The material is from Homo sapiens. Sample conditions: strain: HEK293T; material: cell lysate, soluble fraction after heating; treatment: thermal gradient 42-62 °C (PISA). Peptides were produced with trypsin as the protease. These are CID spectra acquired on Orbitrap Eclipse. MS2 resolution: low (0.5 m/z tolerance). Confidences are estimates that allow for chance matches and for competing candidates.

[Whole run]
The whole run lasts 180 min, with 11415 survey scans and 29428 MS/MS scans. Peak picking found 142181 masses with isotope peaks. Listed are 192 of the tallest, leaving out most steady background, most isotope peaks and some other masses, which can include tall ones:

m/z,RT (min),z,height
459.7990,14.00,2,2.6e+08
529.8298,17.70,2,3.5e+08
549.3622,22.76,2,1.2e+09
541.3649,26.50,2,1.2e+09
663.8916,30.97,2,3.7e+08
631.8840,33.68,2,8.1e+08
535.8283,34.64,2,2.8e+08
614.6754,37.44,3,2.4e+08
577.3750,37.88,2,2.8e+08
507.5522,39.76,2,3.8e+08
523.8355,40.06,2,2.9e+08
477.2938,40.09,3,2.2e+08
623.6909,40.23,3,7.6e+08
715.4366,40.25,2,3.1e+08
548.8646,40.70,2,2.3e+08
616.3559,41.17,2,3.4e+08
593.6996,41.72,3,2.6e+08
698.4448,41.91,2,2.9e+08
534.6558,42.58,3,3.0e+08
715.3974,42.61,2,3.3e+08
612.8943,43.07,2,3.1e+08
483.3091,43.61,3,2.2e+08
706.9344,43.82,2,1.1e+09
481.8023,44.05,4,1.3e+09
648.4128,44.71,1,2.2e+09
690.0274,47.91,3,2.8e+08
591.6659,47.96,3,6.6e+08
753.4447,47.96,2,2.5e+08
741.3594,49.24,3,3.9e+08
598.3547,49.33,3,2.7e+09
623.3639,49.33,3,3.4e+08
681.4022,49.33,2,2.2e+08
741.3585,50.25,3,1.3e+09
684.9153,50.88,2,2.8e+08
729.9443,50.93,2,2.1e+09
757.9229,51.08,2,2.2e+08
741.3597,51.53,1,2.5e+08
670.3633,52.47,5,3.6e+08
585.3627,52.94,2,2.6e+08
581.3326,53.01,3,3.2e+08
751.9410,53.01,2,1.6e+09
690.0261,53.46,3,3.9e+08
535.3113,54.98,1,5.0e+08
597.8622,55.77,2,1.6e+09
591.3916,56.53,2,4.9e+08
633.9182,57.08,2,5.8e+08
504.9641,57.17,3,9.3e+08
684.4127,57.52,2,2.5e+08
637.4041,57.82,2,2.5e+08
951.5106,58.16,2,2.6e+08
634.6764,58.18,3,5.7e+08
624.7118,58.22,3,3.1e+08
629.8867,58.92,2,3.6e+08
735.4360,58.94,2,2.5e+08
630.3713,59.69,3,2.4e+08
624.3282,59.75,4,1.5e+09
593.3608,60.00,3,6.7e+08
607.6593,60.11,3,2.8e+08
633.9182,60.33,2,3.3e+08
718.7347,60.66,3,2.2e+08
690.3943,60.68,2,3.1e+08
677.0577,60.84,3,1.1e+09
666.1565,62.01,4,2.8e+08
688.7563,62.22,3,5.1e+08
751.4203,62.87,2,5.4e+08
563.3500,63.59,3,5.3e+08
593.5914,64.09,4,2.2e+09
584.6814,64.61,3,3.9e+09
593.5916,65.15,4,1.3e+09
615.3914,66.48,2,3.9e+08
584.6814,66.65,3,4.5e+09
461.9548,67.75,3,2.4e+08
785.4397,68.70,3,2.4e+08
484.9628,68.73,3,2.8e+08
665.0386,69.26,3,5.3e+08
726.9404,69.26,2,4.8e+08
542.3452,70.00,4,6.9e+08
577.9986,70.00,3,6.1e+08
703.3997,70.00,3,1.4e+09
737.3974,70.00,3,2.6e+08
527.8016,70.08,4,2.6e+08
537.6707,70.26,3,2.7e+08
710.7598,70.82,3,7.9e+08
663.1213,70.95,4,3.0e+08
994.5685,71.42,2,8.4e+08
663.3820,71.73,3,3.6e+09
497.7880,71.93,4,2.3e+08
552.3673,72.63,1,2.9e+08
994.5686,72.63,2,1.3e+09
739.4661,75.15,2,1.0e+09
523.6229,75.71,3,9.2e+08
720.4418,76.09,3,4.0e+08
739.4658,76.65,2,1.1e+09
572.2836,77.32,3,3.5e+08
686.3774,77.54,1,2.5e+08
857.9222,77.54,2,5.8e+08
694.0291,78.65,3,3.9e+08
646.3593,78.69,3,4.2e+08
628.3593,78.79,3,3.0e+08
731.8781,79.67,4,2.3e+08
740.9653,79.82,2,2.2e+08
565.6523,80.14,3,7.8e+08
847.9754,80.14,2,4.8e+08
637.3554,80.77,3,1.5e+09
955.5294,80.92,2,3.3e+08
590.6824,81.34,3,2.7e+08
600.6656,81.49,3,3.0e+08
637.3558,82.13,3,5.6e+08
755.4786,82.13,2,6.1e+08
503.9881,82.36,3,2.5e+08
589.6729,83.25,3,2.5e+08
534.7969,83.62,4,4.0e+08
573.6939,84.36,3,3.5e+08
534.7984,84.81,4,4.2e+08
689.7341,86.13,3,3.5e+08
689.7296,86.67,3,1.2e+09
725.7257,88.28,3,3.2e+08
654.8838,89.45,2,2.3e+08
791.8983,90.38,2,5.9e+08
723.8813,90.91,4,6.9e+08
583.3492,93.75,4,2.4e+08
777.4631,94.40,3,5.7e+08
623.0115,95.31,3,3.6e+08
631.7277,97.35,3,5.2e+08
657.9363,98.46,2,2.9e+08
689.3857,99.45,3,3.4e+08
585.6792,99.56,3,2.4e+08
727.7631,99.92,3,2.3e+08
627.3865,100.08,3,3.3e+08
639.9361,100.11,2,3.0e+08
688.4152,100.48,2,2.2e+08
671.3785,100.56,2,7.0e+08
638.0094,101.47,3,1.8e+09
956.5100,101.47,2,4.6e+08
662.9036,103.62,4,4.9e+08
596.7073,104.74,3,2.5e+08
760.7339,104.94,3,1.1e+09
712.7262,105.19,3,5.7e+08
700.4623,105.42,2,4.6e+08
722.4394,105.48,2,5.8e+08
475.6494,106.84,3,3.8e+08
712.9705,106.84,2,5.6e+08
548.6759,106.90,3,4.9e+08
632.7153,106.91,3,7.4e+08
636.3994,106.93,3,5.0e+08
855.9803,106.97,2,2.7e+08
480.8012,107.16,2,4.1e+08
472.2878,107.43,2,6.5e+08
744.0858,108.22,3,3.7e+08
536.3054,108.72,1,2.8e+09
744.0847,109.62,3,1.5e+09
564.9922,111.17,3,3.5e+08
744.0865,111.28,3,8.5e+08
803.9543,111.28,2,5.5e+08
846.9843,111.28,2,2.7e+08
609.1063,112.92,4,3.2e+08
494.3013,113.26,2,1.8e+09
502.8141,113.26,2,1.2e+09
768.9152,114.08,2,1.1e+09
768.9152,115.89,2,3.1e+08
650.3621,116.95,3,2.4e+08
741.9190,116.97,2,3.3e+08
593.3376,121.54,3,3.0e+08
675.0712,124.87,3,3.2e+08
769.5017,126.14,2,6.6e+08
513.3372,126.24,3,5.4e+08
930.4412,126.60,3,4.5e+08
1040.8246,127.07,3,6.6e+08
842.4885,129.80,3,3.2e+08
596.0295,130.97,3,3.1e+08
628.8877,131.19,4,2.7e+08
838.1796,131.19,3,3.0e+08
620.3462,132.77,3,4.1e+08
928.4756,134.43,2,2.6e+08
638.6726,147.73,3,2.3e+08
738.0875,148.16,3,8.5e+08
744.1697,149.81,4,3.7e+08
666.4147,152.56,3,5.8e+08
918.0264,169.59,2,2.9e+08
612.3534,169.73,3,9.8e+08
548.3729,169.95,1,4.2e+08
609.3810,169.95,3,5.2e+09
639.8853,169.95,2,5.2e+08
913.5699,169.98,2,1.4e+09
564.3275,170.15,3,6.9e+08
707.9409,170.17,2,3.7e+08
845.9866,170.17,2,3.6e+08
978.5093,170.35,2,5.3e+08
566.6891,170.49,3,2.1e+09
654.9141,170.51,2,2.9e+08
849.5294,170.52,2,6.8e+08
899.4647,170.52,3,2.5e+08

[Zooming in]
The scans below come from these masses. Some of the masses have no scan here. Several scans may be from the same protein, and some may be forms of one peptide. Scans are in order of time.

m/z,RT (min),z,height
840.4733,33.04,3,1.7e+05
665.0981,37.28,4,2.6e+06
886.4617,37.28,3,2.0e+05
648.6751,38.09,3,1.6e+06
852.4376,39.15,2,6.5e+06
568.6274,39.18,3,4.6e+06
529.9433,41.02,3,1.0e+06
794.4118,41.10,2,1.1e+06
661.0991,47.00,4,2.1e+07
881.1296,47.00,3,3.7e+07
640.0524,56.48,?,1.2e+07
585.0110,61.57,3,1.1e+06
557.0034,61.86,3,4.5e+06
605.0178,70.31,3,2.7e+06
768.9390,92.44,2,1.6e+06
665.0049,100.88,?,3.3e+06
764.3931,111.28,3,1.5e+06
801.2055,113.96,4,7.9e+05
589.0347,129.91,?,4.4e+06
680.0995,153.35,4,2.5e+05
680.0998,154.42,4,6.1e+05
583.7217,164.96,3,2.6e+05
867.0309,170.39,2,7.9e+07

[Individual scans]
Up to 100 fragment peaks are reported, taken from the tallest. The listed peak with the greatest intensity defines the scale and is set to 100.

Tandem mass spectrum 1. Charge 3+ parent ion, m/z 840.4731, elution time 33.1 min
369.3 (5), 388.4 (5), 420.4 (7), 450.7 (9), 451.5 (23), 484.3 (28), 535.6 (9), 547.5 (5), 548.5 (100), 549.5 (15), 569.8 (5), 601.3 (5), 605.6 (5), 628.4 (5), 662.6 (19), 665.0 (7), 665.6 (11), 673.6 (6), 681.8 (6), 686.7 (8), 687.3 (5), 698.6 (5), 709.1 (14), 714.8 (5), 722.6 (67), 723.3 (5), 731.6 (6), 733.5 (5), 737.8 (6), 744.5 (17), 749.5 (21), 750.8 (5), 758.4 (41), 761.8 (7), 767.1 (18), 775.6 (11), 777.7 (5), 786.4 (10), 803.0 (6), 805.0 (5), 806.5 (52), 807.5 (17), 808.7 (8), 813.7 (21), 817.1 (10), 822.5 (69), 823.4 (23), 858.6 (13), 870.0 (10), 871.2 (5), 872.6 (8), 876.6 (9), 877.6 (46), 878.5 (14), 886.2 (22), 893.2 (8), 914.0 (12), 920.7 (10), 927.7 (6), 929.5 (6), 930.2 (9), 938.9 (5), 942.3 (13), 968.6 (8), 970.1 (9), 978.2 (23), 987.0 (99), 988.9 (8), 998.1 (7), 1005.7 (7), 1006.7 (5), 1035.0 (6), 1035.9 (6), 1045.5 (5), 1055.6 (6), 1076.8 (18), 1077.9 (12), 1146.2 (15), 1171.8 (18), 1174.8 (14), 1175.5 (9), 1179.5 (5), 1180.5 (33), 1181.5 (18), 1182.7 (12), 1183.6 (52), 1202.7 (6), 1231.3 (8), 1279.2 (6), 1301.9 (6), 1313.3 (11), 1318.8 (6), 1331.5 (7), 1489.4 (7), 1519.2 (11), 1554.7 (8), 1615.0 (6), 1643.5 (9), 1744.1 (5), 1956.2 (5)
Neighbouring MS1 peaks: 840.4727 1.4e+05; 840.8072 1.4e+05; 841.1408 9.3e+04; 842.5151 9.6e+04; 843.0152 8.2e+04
ID: [TMTpro]-K[TMTpro]TESFQNAQAGSNPK[TMTpro]
How sure: near certain, 99%
Fragment matches: y2 (548.5) | b13²⁺ (987.0) | b9²⁺ (822.5) | b7²⁺ (722.6) | y5 (806.5) | y6 (877.6) | b8²⁺ (758.4) | y1 (451.5) | b11²⁺ (886.2) | y4 (749.5) | y3 (662.6) | y8 (1076.8) | y5 iso1 (807.5) | y2 iso1 (549.5) | y6 iso1 (878.5) | y8 iso1 (1077.9) | b6²⁺ (665.6) | b12-H2O²⁺ (920.7) | y7 (1005.7) | y4-H2O (731.6) | b1 (737.8) | y10 (1318.8) | y7 iso1 (1006.7) | b1²⁺ (369.3) | y11²⁺ (733.5)

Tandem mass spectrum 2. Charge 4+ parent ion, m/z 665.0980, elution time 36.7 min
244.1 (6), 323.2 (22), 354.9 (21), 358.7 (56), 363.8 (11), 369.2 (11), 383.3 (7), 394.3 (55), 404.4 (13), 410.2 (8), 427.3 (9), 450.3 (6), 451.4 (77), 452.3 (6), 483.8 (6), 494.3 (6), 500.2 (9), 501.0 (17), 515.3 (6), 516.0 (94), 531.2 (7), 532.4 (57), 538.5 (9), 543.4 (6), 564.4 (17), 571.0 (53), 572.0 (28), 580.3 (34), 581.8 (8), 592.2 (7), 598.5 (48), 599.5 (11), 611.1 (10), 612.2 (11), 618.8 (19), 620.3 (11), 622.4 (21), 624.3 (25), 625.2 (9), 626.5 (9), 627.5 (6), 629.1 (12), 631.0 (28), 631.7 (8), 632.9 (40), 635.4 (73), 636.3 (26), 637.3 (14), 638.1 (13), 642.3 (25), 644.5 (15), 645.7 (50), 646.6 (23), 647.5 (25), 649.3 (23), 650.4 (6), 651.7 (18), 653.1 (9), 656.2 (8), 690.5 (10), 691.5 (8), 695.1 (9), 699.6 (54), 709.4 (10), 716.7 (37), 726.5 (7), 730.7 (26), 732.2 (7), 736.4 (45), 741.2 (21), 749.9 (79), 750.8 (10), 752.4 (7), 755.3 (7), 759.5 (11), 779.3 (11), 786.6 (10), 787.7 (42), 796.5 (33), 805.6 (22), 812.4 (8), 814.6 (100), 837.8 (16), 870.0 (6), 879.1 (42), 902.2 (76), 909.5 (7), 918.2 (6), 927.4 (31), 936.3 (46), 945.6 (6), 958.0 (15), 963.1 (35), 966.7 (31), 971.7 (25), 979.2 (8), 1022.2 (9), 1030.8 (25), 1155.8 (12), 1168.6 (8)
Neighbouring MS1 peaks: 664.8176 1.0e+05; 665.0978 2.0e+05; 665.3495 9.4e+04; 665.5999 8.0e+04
ID: [TMTpro]-VQIAANEETQEREEQM[Oxidation]K[TMTpro]
How sure: near certain, 99%
Fragment matches: y10²⁺ (814.6) | y9²⁺ (749.9) | y1 (451.4) | b13²⁺ (902.2) | y7²⁺ (635.4) | b2 (532.4) | y8²⁺ (699.6) | y6²⁺ (571.0) | b3 (645.7) | y2 (598.5) | y12²⁺ (936.3) | b5 (787.7) | y11²⁺ (879.1) | b4 (716.7) | b8²⁺ or y2-H2O (580.3) | b14²⁺ (966.7) | b9²⁺ (631.0) | b7 or b15²⁺ (1030.8) | y13²⁺ (971.7) | b3 iso1 (646.6) | b12²⁺ (837.8) | b1 (404.4) | y3²⁺ (363.8) | b11²⁺ (759.5) | y2 iso1 (599.5) | b10²⁺ (695.1) | y3 (726.5) | y16³⁺ (752.4) | y1 iso1 (452.3)

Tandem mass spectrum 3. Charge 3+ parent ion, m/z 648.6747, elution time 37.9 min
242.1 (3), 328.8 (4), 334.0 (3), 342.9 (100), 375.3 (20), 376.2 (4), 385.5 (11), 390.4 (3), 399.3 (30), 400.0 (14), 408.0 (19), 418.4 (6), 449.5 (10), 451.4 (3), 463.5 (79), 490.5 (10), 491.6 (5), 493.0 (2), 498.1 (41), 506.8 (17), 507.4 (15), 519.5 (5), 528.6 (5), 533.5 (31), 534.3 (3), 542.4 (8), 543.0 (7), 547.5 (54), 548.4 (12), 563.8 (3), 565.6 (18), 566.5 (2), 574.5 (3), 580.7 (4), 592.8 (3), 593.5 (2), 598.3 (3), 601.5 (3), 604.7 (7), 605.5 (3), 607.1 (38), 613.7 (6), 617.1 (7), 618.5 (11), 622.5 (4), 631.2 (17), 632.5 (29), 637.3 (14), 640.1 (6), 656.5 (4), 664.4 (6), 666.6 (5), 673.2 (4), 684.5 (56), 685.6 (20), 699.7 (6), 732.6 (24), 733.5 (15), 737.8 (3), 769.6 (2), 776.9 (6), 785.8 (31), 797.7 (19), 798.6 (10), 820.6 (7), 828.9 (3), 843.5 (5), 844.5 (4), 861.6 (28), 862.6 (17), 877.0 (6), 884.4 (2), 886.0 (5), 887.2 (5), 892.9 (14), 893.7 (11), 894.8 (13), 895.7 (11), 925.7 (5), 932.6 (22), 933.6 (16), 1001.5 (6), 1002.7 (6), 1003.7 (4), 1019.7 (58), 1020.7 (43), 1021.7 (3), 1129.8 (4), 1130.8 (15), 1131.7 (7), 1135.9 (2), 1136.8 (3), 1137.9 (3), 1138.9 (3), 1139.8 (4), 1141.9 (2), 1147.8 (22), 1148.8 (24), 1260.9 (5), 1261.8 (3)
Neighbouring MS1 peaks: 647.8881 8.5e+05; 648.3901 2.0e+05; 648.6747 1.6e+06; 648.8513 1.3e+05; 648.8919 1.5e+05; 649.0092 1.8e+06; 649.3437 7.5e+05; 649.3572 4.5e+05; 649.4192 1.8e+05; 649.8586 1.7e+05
ID: [TMTpro]-LEHLQSAENQDSLR
How sure: near certain, 99%
Fragment matches: b3²⁺ (342.9) | b5²⁺ (463.5) | y9 (1019.7) | b3 (684.5) | b2 (547.5) | y9 iso1 (1020.7) | b8²⁺ (607.1) | b11²⁺ (785.8) | b7-H2O²⁺ (533.5) | y7 (861.6) | y6 (732.6) | y8 (932.6) | y10 (1147.8) | y3 (375.3) | b3 iso1 (685.6) | b4 (797.7) | y10-H2O²⁺ (565.6) | y11²⁺ (631.2) | y7 iso1 (862.6) | y8 iso1 (933.6) | b2 iso1 (548.4) | y5 (618.5) | b4 iso1 (798.6) | y4 (490.5) | b7²⁺ (542.4) | b1 (418.4) | y12²⁺ (699.7) | a2 (519.5) | b5 (925.7) | y11 (1260.9) | a3 (656.5) | y3 iso1 (376.2) | y11 iso1 (1261.8) | y10²⁺ (574.5) | y5-NH3 (601.5)

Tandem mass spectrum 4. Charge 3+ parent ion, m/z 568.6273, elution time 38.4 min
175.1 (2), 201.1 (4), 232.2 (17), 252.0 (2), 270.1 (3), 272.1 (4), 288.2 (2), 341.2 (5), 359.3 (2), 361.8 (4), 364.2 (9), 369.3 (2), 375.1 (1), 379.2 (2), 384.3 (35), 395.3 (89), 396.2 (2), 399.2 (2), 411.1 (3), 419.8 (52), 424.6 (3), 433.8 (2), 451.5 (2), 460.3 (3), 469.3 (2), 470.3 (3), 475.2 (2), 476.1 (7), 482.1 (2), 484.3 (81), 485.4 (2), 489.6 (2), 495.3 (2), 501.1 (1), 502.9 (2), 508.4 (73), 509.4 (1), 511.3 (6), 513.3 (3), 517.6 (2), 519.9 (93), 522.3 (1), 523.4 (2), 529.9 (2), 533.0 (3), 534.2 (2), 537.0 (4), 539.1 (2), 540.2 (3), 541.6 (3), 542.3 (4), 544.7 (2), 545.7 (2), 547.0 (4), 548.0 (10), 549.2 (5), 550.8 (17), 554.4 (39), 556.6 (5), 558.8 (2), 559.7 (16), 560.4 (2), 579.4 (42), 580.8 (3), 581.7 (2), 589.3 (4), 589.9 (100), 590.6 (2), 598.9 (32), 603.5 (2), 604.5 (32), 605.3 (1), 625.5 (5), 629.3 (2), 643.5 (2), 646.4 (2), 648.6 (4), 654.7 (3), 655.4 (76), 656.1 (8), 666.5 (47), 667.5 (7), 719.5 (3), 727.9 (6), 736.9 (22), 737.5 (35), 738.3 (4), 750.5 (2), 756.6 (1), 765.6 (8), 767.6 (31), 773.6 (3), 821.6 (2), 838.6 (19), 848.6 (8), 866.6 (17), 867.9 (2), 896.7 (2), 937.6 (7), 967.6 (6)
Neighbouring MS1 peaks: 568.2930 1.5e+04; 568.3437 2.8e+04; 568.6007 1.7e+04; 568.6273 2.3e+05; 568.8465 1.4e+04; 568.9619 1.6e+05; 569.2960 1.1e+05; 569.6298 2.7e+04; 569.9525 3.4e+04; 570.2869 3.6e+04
ID: [TMTpro]-NGQYAEASALYGR
How sure: near certain, 99%
Fragment matches: b9-H2O²⁺ (589.9) | b7²⁺ (519.9) | y3 (395.3) | b6²⁺ (484.3) | b10²⁺ (655.4) | y4 (508.4) | y6 (666.5) | y5 (579.4) | b8-H2O²⁺ (554.4) | y7 (737.5) | b3 (604.5) | b9²⁺ (598.9) | b4 (767.6) | b11²⁺ (736.9) | b5 (838.6) | y10²⁺ (550.8) | y8 (866.6) | y2 (232.2) | b12²⁺ (765.6) | y9 (937.6) | y6 iso1 (667.5) | b6 (967.6) | y7-H2O (719.5) | y12²⁺ (643.5) | y3 iso1 (396.2) | y7²⁺ (369.3) | y8²⁺ (433.8) | b4-NH3 (750.5) | y4 iso1 (509.4) | b3 iso1 (605.3)

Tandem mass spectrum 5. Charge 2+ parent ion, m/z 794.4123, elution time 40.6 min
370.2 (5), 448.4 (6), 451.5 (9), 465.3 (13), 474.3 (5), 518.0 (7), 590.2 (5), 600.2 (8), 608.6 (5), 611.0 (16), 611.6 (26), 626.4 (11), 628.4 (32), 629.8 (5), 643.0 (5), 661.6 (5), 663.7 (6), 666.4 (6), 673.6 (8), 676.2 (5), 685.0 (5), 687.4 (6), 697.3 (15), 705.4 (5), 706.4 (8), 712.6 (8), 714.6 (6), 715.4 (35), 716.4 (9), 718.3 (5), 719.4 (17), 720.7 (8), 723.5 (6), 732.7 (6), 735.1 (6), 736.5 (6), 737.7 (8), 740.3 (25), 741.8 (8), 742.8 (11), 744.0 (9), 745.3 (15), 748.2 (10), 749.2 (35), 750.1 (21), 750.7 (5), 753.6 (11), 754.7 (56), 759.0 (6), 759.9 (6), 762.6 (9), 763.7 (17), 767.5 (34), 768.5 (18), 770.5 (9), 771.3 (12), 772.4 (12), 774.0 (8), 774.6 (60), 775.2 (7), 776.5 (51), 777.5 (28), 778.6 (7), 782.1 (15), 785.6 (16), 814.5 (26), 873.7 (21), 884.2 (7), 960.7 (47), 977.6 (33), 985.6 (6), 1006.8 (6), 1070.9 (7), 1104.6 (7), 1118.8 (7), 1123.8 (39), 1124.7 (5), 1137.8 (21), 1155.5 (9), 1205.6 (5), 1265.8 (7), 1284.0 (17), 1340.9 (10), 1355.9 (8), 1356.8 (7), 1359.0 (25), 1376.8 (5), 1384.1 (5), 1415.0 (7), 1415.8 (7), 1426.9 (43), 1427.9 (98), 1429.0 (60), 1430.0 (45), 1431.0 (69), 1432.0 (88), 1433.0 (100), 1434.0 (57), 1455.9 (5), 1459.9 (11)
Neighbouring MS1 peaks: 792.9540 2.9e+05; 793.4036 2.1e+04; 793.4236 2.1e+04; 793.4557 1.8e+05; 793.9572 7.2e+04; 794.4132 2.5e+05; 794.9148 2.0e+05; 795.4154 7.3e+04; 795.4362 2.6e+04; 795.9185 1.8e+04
ID: [TMTpro]-C[Carbamidomethyl]YSVYC[Carbamidomethyl]K[TMTpro]
How sure: near certain, 98%
Fragment matches: y3 (774.6) | y5 (960.7) | y6 (1123.8) | b3 (715.4) | b5 (977.6) | b2 (628.4) | b4 (814.5) | y2 (611.6) | b6 (1137.8) | y4 (873.7) | precursor-H2O²⁺ (785.6) | b3-H2O (697.3) | b1 (465.3) | y1 (451.5) | b3 iso1 (716.4) | a3 (687.4) | y6 iso1 (1124.7)

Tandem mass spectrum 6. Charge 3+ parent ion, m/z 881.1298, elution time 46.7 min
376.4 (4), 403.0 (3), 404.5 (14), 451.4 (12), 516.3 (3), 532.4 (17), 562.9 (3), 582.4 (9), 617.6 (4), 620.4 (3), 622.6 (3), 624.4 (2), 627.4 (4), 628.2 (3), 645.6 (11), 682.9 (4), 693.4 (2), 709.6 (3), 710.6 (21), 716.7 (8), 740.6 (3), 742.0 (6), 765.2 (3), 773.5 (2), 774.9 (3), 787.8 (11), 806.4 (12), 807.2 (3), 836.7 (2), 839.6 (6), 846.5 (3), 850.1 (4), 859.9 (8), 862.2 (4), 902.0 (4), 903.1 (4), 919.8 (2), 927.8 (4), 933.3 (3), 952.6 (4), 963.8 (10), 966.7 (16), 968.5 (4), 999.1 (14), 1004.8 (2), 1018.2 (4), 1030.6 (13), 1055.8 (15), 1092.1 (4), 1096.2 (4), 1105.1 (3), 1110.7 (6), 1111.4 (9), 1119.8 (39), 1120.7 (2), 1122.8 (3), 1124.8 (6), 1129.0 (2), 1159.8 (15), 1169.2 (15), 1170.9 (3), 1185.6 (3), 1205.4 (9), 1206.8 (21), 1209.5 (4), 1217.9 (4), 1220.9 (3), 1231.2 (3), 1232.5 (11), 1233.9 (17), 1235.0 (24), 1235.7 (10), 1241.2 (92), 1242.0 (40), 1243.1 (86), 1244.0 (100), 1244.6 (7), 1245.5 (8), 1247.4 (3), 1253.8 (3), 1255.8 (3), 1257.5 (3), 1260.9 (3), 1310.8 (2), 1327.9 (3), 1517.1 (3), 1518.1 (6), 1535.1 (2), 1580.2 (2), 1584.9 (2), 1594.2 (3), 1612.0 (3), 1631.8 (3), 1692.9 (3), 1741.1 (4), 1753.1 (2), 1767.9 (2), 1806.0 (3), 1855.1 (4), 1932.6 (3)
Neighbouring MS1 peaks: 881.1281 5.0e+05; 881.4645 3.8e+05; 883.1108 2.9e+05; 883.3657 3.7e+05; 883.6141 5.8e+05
Relative to scan 2, the neutral mass is about 16.00 Da lighter. The peaks in common include that scan's b1, b2, b3, b4, b5, b14²⁺ and y1. Shifted by that mass, divided by the ion's charge: that scan's y2 to 582.4, y3 to 710.6, y9²⁺ to 742.0, y10²⁺ to 806.4, y13²⁺ to 963.8.
ID: [TMTpro]-VQIAANEETQEREEQMK[TMTpro]
How sure: near certain, 99%
Fragment matches: y16²⁺ (1119.8) | y3 (710.6) | b2 (532.4) | b14²⁺ (966.7) | y15²⁺ (1055.8) | b8 (1159.8) | b1 (404.5) | y14²⁺ (999.1) | b7 or b15²⁺ (1030.6) | y10²⁺ (806.4) | y1 (451.4) | b3 (645.6) | b5 (787.8) | y7-H2O (1235.7) | y13²⁺ (963.8) | y2 (582.4) | b4 (716.7) | y4 (839.6) | b11 (1518.1) | y9²⁺ (742.0) | y6 (1124.8) | y11 (1741.1) | y12 (1855.1) | a3 (617.6) | a1 (376.4) | b16²⁺ (1096.2) | b9 (1260.9) | y10 (1612.0) | y7 (1253.8)

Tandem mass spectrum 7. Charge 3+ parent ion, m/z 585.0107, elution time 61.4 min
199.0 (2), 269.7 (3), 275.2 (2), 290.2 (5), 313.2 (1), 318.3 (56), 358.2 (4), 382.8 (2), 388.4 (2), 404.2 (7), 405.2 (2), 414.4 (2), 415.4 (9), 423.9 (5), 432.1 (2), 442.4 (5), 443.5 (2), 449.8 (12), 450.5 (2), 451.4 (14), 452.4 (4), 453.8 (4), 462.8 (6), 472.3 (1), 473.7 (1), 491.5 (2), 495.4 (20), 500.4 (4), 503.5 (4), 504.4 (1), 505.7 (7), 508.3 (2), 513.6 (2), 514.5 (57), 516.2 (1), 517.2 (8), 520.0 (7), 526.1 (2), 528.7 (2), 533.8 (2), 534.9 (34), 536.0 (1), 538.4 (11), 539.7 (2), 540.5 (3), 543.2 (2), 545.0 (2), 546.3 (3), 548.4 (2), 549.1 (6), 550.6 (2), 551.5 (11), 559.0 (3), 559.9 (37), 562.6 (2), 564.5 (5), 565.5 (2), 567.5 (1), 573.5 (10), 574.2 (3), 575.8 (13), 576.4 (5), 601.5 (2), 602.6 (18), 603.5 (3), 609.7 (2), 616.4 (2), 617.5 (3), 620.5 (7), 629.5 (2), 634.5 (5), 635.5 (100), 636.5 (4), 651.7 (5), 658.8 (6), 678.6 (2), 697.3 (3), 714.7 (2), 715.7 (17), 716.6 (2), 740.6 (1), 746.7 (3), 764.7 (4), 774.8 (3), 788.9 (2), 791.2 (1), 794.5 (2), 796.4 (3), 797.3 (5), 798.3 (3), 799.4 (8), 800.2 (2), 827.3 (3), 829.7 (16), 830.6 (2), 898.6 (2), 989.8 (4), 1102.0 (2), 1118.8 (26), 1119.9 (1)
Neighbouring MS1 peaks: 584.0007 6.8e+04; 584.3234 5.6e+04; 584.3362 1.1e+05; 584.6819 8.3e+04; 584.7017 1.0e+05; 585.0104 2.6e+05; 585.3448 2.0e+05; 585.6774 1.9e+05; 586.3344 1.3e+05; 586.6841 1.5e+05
ID: [TMTpro]-VVVLNC[Carbamidomethyl]EPSK[TMTpro]
How sure: very likely, 90%
Runners-up: [TMTpro]-VVLVNC[Carbamidomethyl]EPSK[TMTpro] - long shot, 10%
Fragment matches for the leading candidate: y3 (635.5) | y3²⁺ (318.3) | b7²⁺ (559.9) | b7 (1118.8) | b6²⁺ (495.4) | b3 (602.6) | b4 (715.7) | b5 (829.7) | y1 (451.4) | y2 (538.4) | b5²⁺ (415.4) | y6²⁺ (520.0) | y5²⁺ (462.8) | b2 (503.5) | y1 iso1 (452.4) | y4 (764.7) | b6 (989.8) | y3 iso1 (636.5) | b3 iso1 (603.5) | b4 iso1 (716.6) | b5 iso1 (830.6) | b7 iso1 (1119.9) | b2 iso1 (504.4)

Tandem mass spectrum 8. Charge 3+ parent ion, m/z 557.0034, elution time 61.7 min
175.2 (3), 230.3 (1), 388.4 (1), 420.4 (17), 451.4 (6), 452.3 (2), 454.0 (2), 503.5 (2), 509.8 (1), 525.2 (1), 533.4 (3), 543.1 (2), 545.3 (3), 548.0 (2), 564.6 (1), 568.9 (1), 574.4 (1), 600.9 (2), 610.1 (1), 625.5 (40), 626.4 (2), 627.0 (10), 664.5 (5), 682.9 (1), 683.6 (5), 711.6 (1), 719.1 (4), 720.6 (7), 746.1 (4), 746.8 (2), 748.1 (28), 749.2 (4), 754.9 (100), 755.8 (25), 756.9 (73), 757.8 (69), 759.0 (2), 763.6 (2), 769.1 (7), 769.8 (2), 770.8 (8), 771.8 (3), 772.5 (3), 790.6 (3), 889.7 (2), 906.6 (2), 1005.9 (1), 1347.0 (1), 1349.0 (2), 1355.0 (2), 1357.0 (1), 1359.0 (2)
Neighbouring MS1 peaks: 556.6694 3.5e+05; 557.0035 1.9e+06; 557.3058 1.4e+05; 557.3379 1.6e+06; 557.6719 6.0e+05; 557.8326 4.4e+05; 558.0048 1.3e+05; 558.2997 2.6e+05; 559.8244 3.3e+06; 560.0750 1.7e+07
ID: [TMTpro]-DLMVGK[TMTpro]LER
How sure: near certain, 99%
Fragment matches: y8²⁺ (625.5) | b8²⁺ (748.1) | b1 (420.4) | b6²⁺ (627.0) | b7²⁺ (683.6) | b3 (664.5) | b2 (533.4) | y1 (175.2) | b4 (763.6) | y5 (906.6)

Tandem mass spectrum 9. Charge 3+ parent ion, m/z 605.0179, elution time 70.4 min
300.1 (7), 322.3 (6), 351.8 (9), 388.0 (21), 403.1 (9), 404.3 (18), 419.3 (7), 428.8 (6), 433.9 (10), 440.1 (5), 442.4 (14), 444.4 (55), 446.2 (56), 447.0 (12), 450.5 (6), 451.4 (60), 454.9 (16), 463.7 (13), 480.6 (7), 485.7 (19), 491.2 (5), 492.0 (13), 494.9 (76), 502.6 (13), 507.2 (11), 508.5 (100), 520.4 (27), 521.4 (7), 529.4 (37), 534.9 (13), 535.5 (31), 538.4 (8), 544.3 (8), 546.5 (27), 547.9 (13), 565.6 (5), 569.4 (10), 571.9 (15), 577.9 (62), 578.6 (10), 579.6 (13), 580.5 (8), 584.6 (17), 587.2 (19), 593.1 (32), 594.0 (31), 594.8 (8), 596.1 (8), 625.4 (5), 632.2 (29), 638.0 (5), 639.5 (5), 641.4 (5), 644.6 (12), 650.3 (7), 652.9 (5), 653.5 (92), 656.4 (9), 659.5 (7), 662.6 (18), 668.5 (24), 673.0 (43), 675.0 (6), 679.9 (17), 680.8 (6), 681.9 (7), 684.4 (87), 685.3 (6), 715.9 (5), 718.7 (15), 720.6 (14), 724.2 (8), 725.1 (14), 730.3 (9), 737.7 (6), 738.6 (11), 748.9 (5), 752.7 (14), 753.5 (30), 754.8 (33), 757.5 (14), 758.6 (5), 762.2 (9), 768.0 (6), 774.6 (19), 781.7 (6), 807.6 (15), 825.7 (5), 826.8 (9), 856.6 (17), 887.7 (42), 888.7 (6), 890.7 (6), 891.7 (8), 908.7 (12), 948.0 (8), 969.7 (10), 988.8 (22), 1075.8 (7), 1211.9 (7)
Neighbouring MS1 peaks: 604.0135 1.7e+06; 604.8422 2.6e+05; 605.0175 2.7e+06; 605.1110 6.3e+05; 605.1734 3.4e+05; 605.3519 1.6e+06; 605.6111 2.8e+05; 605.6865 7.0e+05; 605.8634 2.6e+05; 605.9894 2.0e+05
ID: [TMTpro]-LQPMITSETGK[TMTpro]
How sure: near certain, 99%
Fragment matches: y2 (508.5) | b9²⁺ (653.5) | b6²⁺ (494.9) | y1 (451.4) | b5²⁺ (444.4) | b10-H2O²⁺ (673.0) | b5 (887.7) | b7-H2O²⁺ or b2-NH3 (529.4) | b2 (546.5) | y7²⁺ (520.4) | b6 (988.8) | b4 (774.6) | y5-H2O (807.6) | y4-H2O (720.6) | b9-H2O²⁺ (644.6) | y6-H2O (908.7) | y4 (738.6) | b7²⁺ (538.4) | b7 (1075.8) | b5 iso1 (888.7) | y5 (825.7)

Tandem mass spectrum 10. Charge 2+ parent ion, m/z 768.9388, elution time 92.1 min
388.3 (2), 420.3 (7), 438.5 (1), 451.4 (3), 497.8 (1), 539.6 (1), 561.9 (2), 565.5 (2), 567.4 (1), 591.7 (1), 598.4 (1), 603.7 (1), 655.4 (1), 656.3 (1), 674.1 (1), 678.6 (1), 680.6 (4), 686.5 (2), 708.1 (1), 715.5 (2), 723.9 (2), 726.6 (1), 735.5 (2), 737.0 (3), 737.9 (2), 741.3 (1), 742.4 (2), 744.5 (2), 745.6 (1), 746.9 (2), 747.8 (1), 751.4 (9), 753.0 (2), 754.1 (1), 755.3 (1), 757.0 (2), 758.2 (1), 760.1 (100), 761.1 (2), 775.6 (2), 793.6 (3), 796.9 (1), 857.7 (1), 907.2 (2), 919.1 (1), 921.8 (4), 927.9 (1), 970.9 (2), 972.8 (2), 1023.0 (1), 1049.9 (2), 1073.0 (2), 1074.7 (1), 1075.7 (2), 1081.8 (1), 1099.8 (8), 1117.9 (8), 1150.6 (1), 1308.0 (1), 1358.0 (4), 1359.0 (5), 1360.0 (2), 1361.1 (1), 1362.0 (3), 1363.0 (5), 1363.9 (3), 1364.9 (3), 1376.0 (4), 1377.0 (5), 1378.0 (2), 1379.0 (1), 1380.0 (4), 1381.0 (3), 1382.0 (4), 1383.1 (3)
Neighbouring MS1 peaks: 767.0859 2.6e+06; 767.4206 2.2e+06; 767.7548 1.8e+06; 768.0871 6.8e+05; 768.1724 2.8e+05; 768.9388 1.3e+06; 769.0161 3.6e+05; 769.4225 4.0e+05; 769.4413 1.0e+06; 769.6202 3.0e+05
ID: unidentified

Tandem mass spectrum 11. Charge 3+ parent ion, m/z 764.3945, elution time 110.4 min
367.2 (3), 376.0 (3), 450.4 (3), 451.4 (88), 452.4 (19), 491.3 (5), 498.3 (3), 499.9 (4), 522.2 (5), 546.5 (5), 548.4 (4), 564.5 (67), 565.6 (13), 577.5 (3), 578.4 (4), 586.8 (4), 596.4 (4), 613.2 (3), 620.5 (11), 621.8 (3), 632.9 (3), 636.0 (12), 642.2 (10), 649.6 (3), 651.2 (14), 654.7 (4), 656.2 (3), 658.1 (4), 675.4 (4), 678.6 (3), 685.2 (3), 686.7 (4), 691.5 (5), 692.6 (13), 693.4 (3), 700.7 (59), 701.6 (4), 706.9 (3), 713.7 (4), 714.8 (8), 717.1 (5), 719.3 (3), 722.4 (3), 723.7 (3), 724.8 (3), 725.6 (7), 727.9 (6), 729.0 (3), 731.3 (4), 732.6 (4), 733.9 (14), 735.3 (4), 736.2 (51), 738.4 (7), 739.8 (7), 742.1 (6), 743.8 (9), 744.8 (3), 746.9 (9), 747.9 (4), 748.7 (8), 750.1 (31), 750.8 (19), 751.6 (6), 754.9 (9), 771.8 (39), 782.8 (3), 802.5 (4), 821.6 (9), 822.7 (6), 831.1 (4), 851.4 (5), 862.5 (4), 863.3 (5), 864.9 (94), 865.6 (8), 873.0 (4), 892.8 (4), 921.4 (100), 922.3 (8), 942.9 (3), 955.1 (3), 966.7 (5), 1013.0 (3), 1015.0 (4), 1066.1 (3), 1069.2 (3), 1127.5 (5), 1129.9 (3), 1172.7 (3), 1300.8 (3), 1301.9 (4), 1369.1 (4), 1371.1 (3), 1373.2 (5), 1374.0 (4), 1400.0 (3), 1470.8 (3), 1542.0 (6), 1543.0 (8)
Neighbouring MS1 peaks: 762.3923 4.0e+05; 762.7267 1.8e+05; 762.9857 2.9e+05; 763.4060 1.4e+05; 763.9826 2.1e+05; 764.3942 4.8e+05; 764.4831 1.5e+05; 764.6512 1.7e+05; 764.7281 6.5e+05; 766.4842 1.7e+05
ID: [Acetyl]-MEPQEERETQVAAWLK[TMTpro]
How sure: very likely, 90%
Fragment matches: b14²⁺ (864.9) | y1 (451.4) | y2 (564.5) | b11²⁺ (700.7) | b12²⁺ (736.2) | b13²⁺ (771.8) | y1 iso1 (452.4) | y3 (750.8) | b10²⁺ (651.2) | y2 iso1 (565.6) | b10-H2O²⁺ (642.2) | y4 (821.6) | y4 iso1 (822.7) | y3 iso1 (751.6) | y2-H2O (546.5) | b9²⁺ (586.8) | y9²⁺ (675.4) | y5 (892.8) | b9 (1172.7) | b12 (1470.8)

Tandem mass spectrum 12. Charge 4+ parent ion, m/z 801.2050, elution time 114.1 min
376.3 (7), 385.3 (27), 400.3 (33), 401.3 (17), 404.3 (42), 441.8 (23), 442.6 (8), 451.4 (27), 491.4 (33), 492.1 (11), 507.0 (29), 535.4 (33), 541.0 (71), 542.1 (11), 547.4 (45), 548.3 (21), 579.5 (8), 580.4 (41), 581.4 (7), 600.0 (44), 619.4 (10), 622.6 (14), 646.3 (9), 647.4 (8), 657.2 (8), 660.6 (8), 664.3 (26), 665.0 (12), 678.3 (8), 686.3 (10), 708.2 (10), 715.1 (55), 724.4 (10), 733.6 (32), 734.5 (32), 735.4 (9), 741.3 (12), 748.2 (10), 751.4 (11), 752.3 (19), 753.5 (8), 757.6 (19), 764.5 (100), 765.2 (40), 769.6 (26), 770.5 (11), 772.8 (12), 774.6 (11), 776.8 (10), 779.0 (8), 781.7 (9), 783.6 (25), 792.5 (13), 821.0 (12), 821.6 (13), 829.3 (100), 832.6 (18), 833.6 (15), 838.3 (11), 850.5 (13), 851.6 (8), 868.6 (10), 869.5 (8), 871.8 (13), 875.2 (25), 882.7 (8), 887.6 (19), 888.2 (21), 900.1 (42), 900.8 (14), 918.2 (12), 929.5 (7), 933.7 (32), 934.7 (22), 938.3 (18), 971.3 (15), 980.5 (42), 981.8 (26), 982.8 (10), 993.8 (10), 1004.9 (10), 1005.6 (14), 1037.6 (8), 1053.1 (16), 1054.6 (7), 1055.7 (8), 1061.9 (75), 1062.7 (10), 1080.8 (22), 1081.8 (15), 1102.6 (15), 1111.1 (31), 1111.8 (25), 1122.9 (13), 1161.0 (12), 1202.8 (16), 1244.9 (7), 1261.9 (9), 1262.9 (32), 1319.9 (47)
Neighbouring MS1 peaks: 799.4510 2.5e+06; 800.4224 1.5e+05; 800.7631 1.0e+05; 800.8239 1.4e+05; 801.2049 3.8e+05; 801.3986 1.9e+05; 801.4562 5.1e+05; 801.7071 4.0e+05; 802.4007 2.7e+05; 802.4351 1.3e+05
ID: [TMTpro]-VPPNGLVVYC[Carbamidomethyl]GTIVTEEGK[TMTpro]EK[TMTpro]
How sure: near certain, 99%
Fragment matches: y8²⁺ (764.5) | b13-H2O²⁺ (829.3) | y13²⁺ (1061.9) | y7²⁺ (715.1) | y5²⁺ (600.0) | b1 (404.3) | y12²⁺ (980.5) | y11²⁺ (900.1) | y2 (580.4) | y4²⁺ (535.4) | y20³⁺ (933.7) | y14²⁺ (1111.1) | y1 (451.4) | b7 (981.8) | b5 (769.6) | b8 (1080.8) | b14²⁺ (887.6) | b15²⁺ (938.3) | b8 iso1 (1081.8) | y10²⁺ (871.8) | y15²⁺ (1161.0) | b5 iso1 (770.5) | b13²⁺ (838.3) | b7 iso1 (982.8) | b12²⁺ (781.7) | b6 (882.7) | a1 (376.3) | y2 iso1 (581.4)

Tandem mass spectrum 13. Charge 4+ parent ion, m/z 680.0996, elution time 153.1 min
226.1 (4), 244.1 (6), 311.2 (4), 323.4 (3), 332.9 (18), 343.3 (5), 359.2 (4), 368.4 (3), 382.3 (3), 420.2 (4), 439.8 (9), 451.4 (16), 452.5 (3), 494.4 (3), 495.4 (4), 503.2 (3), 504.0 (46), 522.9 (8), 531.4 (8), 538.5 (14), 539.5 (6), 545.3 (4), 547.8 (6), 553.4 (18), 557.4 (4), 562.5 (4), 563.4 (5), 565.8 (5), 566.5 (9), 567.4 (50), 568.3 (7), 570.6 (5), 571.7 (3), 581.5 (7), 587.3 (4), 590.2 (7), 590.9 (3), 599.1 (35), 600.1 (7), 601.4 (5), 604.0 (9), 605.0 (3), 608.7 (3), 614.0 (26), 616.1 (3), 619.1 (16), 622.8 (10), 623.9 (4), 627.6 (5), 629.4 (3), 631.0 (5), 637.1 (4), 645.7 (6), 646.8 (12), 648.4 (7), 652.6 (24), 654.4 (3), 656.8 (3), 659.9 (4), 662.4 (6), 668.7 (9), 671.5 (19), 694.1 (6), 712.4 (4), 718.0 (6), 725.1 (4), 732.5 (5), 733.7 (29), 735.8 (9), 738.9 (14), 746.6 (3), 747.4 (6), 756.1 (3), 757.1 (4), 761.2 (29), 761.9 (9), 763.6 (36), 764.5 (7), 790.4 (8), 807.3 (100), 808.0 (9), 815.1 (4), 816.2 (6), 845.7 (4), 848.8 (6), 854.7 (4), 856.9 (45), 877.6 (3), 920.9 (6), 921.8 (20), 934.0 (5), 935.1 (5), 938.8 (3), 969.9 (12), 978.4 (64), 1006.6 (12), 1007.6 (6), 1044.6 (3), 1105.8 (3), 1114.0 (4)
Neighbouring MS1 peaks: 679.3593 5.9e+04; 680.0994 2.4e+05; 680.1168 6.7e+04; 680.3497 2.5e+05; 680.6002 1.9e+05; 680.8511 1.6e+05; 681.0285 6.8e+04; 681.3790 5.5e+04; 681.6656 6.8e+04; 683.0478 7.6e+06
ID: [TMTpro]-DFPVNEVFTQFLADNHHQVR
How sure: near certain, 99%
Fragment matches: y13²⁺ (807.3) | y16²⁺ (978.4) | b2 (567.4) | b6²⁺ (504.0) | y14²⁺ (856.9) | b4 (763.6) | y12²⁺ (733.7) | y16³⁺ (652.6) | b3²⁺ (332.9) | b7²⁺ (553.4) | y10²⁺ (619.1) | y13³⁺ (538.5) | b6 (1006.6) | b2 iso1 (568.3) | b4 iso1 (764.5) | b6 iso1 (1007.6) | b1 (420.2) | b5 (877.6) | b7 (1105.8)

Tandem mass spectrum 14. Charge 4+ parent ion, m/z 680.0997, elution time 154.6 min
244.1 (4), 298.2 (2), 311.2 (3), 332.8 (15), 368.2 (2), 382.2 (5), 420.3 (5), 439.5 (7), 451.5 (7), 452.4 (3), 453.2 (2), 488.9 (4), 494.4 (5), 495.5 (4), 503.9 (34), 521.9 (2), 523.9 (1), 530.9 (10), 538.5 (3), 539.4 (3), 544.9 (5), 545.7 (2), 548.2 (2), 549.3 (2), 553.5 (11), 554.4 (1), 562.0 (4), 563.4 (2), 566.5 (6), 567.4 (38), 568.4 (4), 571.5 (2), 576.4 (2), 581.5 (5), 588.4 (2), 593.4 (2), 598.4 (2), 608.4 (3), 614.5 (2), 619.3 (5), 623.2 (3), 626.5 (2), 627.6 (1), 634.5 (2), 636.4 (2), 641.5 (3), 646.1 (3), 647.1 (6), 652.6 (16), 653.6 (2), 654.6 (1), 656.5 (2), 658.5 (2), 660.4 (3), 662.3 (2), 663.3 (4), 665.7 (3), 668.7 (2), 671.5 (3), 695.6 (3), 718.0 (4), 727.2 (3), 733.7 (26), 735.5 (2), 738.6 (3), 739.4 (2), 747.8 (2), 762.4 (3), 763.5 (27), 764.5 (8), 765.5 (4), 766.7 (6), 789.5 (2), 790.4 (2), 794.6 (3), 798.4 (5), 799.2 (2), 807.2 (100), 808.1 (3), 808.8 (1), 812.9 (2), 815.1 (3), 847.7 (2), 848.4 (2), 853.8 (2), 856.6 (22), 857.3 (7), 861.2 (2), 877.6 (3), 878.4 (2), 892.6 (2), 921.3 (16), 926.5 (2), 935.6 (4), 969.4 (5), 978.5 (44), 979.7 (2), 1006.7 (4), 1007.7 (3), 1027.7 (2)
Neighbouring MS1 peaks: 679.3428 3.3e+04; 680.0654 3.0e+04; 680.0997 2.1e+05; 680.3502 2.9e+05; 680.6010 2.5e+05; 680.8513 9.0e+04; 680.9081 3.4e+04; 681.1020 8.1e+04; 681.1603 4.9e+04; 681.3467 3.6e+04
The same precursor as scan 13, but 2 min later. The peaks in common include that scan's b5, b6²⁺, b7²⁺, y12²⁺, y13²⁺, y14²⁺, y16²⁺ and y16³⁺.
ID: [TMTpro]-DFPVNEVFTQFLADNHHQVR
How sure: near certain, 99%
Fragment matches: y13²⁺ (807.2) | y16²⁺ (978.5) | b2 (567.4) | b6²⁺ (503.9) | b4 (763.5) | y12²⁺ (733.7) | y14²⁺ (856.6) | y16³⁺ (652.6) | y15²⁺ (921.3) | b3²⁺ (332.8) | b7²⁺ (553.5) | b4 iso1 (764.5) | b1 (420.3) | b2 iso1 (568.4) | b5 (877.6) | y6 (790.4) | b5 iso1 (878.4)

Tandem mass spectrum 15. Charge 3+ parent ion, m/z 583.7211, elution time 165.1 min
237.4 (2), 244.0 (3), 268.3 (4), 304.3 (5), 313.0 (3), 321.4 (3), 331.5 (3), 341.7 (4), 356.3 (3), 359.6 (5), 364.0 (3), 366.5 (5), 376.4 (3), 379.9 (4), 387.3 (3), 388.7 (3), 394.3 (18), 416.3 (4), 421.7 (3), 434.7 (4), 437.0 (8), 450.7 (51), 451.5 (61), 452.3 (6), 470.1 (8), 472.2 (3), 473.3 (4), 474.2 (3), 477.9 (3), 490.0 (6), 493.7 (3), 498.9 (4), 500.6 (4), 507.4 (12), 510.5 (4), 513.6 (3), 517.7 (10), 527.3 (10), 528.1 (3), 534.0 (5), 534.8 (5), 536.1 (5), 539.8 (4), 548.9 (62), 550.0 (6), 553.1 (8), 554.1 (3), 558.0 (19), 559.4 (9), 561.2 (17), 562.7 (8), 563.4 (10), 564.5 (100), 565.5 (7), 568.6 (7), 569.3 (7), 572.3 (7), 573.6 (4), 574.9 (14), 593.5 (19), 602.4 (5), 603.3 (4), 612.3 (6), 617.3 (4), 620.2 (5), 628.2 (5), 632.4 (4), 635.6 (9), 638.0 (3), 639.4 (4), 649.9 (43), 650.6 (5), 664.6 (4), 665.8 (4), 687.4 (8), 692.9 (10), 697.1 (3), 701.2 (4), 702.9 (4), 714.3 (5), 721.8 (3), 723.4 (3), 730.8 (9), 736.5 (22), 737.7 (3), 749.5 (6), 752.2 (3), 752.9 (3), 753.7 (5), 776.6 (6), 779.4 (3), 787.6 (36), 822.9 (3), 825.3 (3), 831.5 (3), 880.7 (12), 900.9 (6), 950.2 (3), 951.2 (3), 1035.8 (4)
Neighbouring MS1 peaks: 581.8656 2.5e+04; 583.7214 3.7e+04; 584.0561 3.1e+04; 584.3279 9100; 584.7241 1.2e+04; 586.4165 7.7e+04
ID: [TMTpro]-IAIQGIITAIK[TMTpro]
How sure: near certain, 99%
Fragment matches: y2 (564.5) | b8-H2O²⁺ (548.9) | y1 (451.5) | b6²⁺ (450.7) | b10²⁺ (649.9) | b5 (787.6) | y4 (736.5) | b8²⁺ (558.0) | b9²⁺ (593.5) | b5²⁺ (394.3) | b7²⁺ (507.4) | y3 (635.6) | b4 (730.8) | y2 iso1 (565.5) | y1 iso1 (452.3) | b3 (602.4)

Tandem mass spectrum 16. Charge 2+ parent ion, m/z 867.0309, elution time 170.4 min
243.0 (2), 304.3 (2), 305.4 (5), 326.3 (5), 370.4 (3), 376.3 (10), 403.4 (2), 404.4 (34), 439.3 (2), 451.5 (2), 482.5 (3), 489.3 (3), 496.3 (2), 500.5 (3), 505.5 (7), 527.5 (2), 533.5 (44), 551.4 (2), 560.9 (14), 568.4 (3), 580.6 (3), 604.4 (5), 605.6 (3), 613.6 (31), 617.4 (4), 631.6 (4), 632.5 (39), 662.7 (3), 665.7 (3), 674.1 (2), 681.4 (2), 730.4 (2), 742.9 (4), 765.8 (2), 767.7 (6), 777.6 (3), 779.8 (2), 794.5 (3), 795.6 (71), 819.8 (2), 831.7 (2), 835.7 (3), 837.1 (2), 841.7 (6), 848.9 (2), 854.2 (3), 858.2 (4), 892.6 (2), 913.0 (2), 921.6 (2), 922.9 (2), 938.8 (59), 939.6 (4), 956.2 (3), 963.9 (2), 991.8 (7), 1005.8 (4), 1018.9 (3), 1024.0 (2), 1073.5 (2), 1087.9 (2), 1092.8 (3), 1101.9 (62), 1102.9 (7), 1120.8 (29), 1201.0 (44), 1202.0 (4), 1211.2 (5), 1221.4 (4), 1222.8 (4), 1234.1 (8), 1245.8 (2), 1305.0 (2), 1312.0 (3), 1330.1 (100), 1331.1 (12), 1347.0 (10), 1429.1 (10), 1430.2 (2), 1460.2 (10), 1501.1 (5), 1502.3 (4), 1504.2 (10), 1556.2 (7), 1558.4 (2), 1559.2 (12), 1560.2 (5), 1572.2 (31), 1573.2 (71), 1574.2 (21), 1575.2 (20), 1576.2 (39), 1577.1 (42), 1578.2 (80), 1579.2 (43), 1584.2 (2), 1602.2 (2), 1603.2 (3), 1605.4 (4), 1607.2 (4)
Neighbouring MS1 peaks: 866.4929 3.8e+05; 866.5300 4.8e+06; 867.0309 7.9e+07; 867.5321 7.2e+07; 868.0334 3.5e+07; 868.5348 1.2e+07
ID: [TMTpro]-VEVYPVELLLVR
How sure: near certain, 99%
Fragment matches: y11 (1330.1) | b4 (795.6) | y9 (1101.9) | y8 (938.8) | y10 (1201.0) | b2 (533.5) | b3 (632.5) | b1 (404.4) | y5 (613.6) | b7 (1120.8) | b11 (1559.2) | y11 iso1 (1331.1) | b9 (1347.0) | b10 (1460.2) | a1 (376.3) | a2 (505.5) | b6 (991.8) | a4 (767.7) | y7 (841.7) | b11 iso1 (1560.2) | y10 iso1 (1202.0) | precursor-H2O²⁺ (858.2) | y8 iso1 (939.6) | y11-H2O (1312.0) | a7 (1092.8) | y11²⁺ (665.7) | y3-NH3 (370.4) | y4 (500.5) | b4-H2O (777.6) | y4-H2O (482.5) | b5 (892.6)

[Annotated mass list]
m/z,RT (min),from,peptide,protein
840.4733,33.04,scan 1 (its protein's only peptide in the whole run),[TMTpro]-K[TMTpro]TESFQNAQAGSNPK[TMTpro],AKAP1 (rests on one peptide)
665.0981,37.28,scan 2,[TMTpro]-VQIAANEETQEREEQM[Oxidation]K[TMTpro],NASP
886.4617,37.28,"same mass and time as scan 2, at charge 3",[TMTpro]-VQIAANEETQEREEQM[Oxidation]K[TMTpro],NASP
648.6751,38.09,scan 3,[TMTpro]-LEHLQSAENQDSLR,STON1
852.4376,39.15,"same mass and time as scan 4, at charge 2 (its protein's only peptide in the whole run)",[TMTpro]-NGQYAEASALYGR,TOMM34 (rests on one peptide)
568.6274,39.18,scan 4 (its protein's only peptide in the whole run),[TMTpro]-NGQYAEASALYGR,TOMM34 (rests on one peptide)
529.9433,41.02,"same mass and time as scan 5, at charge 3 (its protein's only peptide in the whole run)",[TMTpro]-C[Carbamidomethyl]YSVYC[Carbamidomethyl]K[TMTpro],HMGCS1 (rests on one peptide)
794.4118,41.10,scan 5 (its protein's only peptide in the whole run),[TMTpro]-C[Carbamidomethyl]YSVYC[Carbamidomethyl]K[TMTpro],HMGCS1 (rests on one peptide)
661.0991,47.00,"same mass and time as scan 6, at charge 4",[TMTpro]-VQIAANEETQEREEQMK[TMTpro],NASP
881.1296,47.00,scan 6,[TMTpro]-VQIAANEETQEREEQMK[TMTpro],NASP
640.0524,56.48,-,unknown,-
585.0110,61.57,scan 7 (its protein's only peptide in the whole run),[TMTpro]-VVVLNC[Carbamidomethyl]EPSK[TMTpro],PDCD11 (rests on one peptide)
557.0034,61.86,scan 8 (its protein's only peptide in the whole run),[TMTpro]-DLMVGK[TMTpro]LER,LZIC (rests on one peptide)
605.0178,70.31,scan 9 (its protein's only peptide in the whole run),[TMTpro]-LQPMITSETGK[TMTpro],SRF (rests on one peptide)
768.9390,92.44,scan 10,unknown,-
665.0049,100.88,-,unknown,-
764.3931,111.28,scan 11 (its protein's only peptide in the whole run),[Acetyl]-MEPQEERETQVAAWLK[TMTpro],HAUS1 (rests on one peptide)
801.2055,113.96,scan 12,[TMTpro]-VPPNGLVVYC[Carbamidomethyl]GTIVTEEGK[TMTpro]EK[TMTpro],ETF1
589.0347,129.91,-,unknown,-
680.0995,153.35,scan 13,[TMTpro]-DFPVNEVFTQFLADNHHQVR,ATM
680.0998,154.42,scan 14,[TMTpro]-DFPVNEVFTQFLADNHHQVR,ATM
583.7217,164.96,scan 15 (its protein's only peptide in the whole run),[TMTpro]-IAIQGIITAIK[TMTpro],RADX (rests on one peptide)
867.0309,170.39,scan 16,[TMTpro]-VEVYPVELLLVR,USP11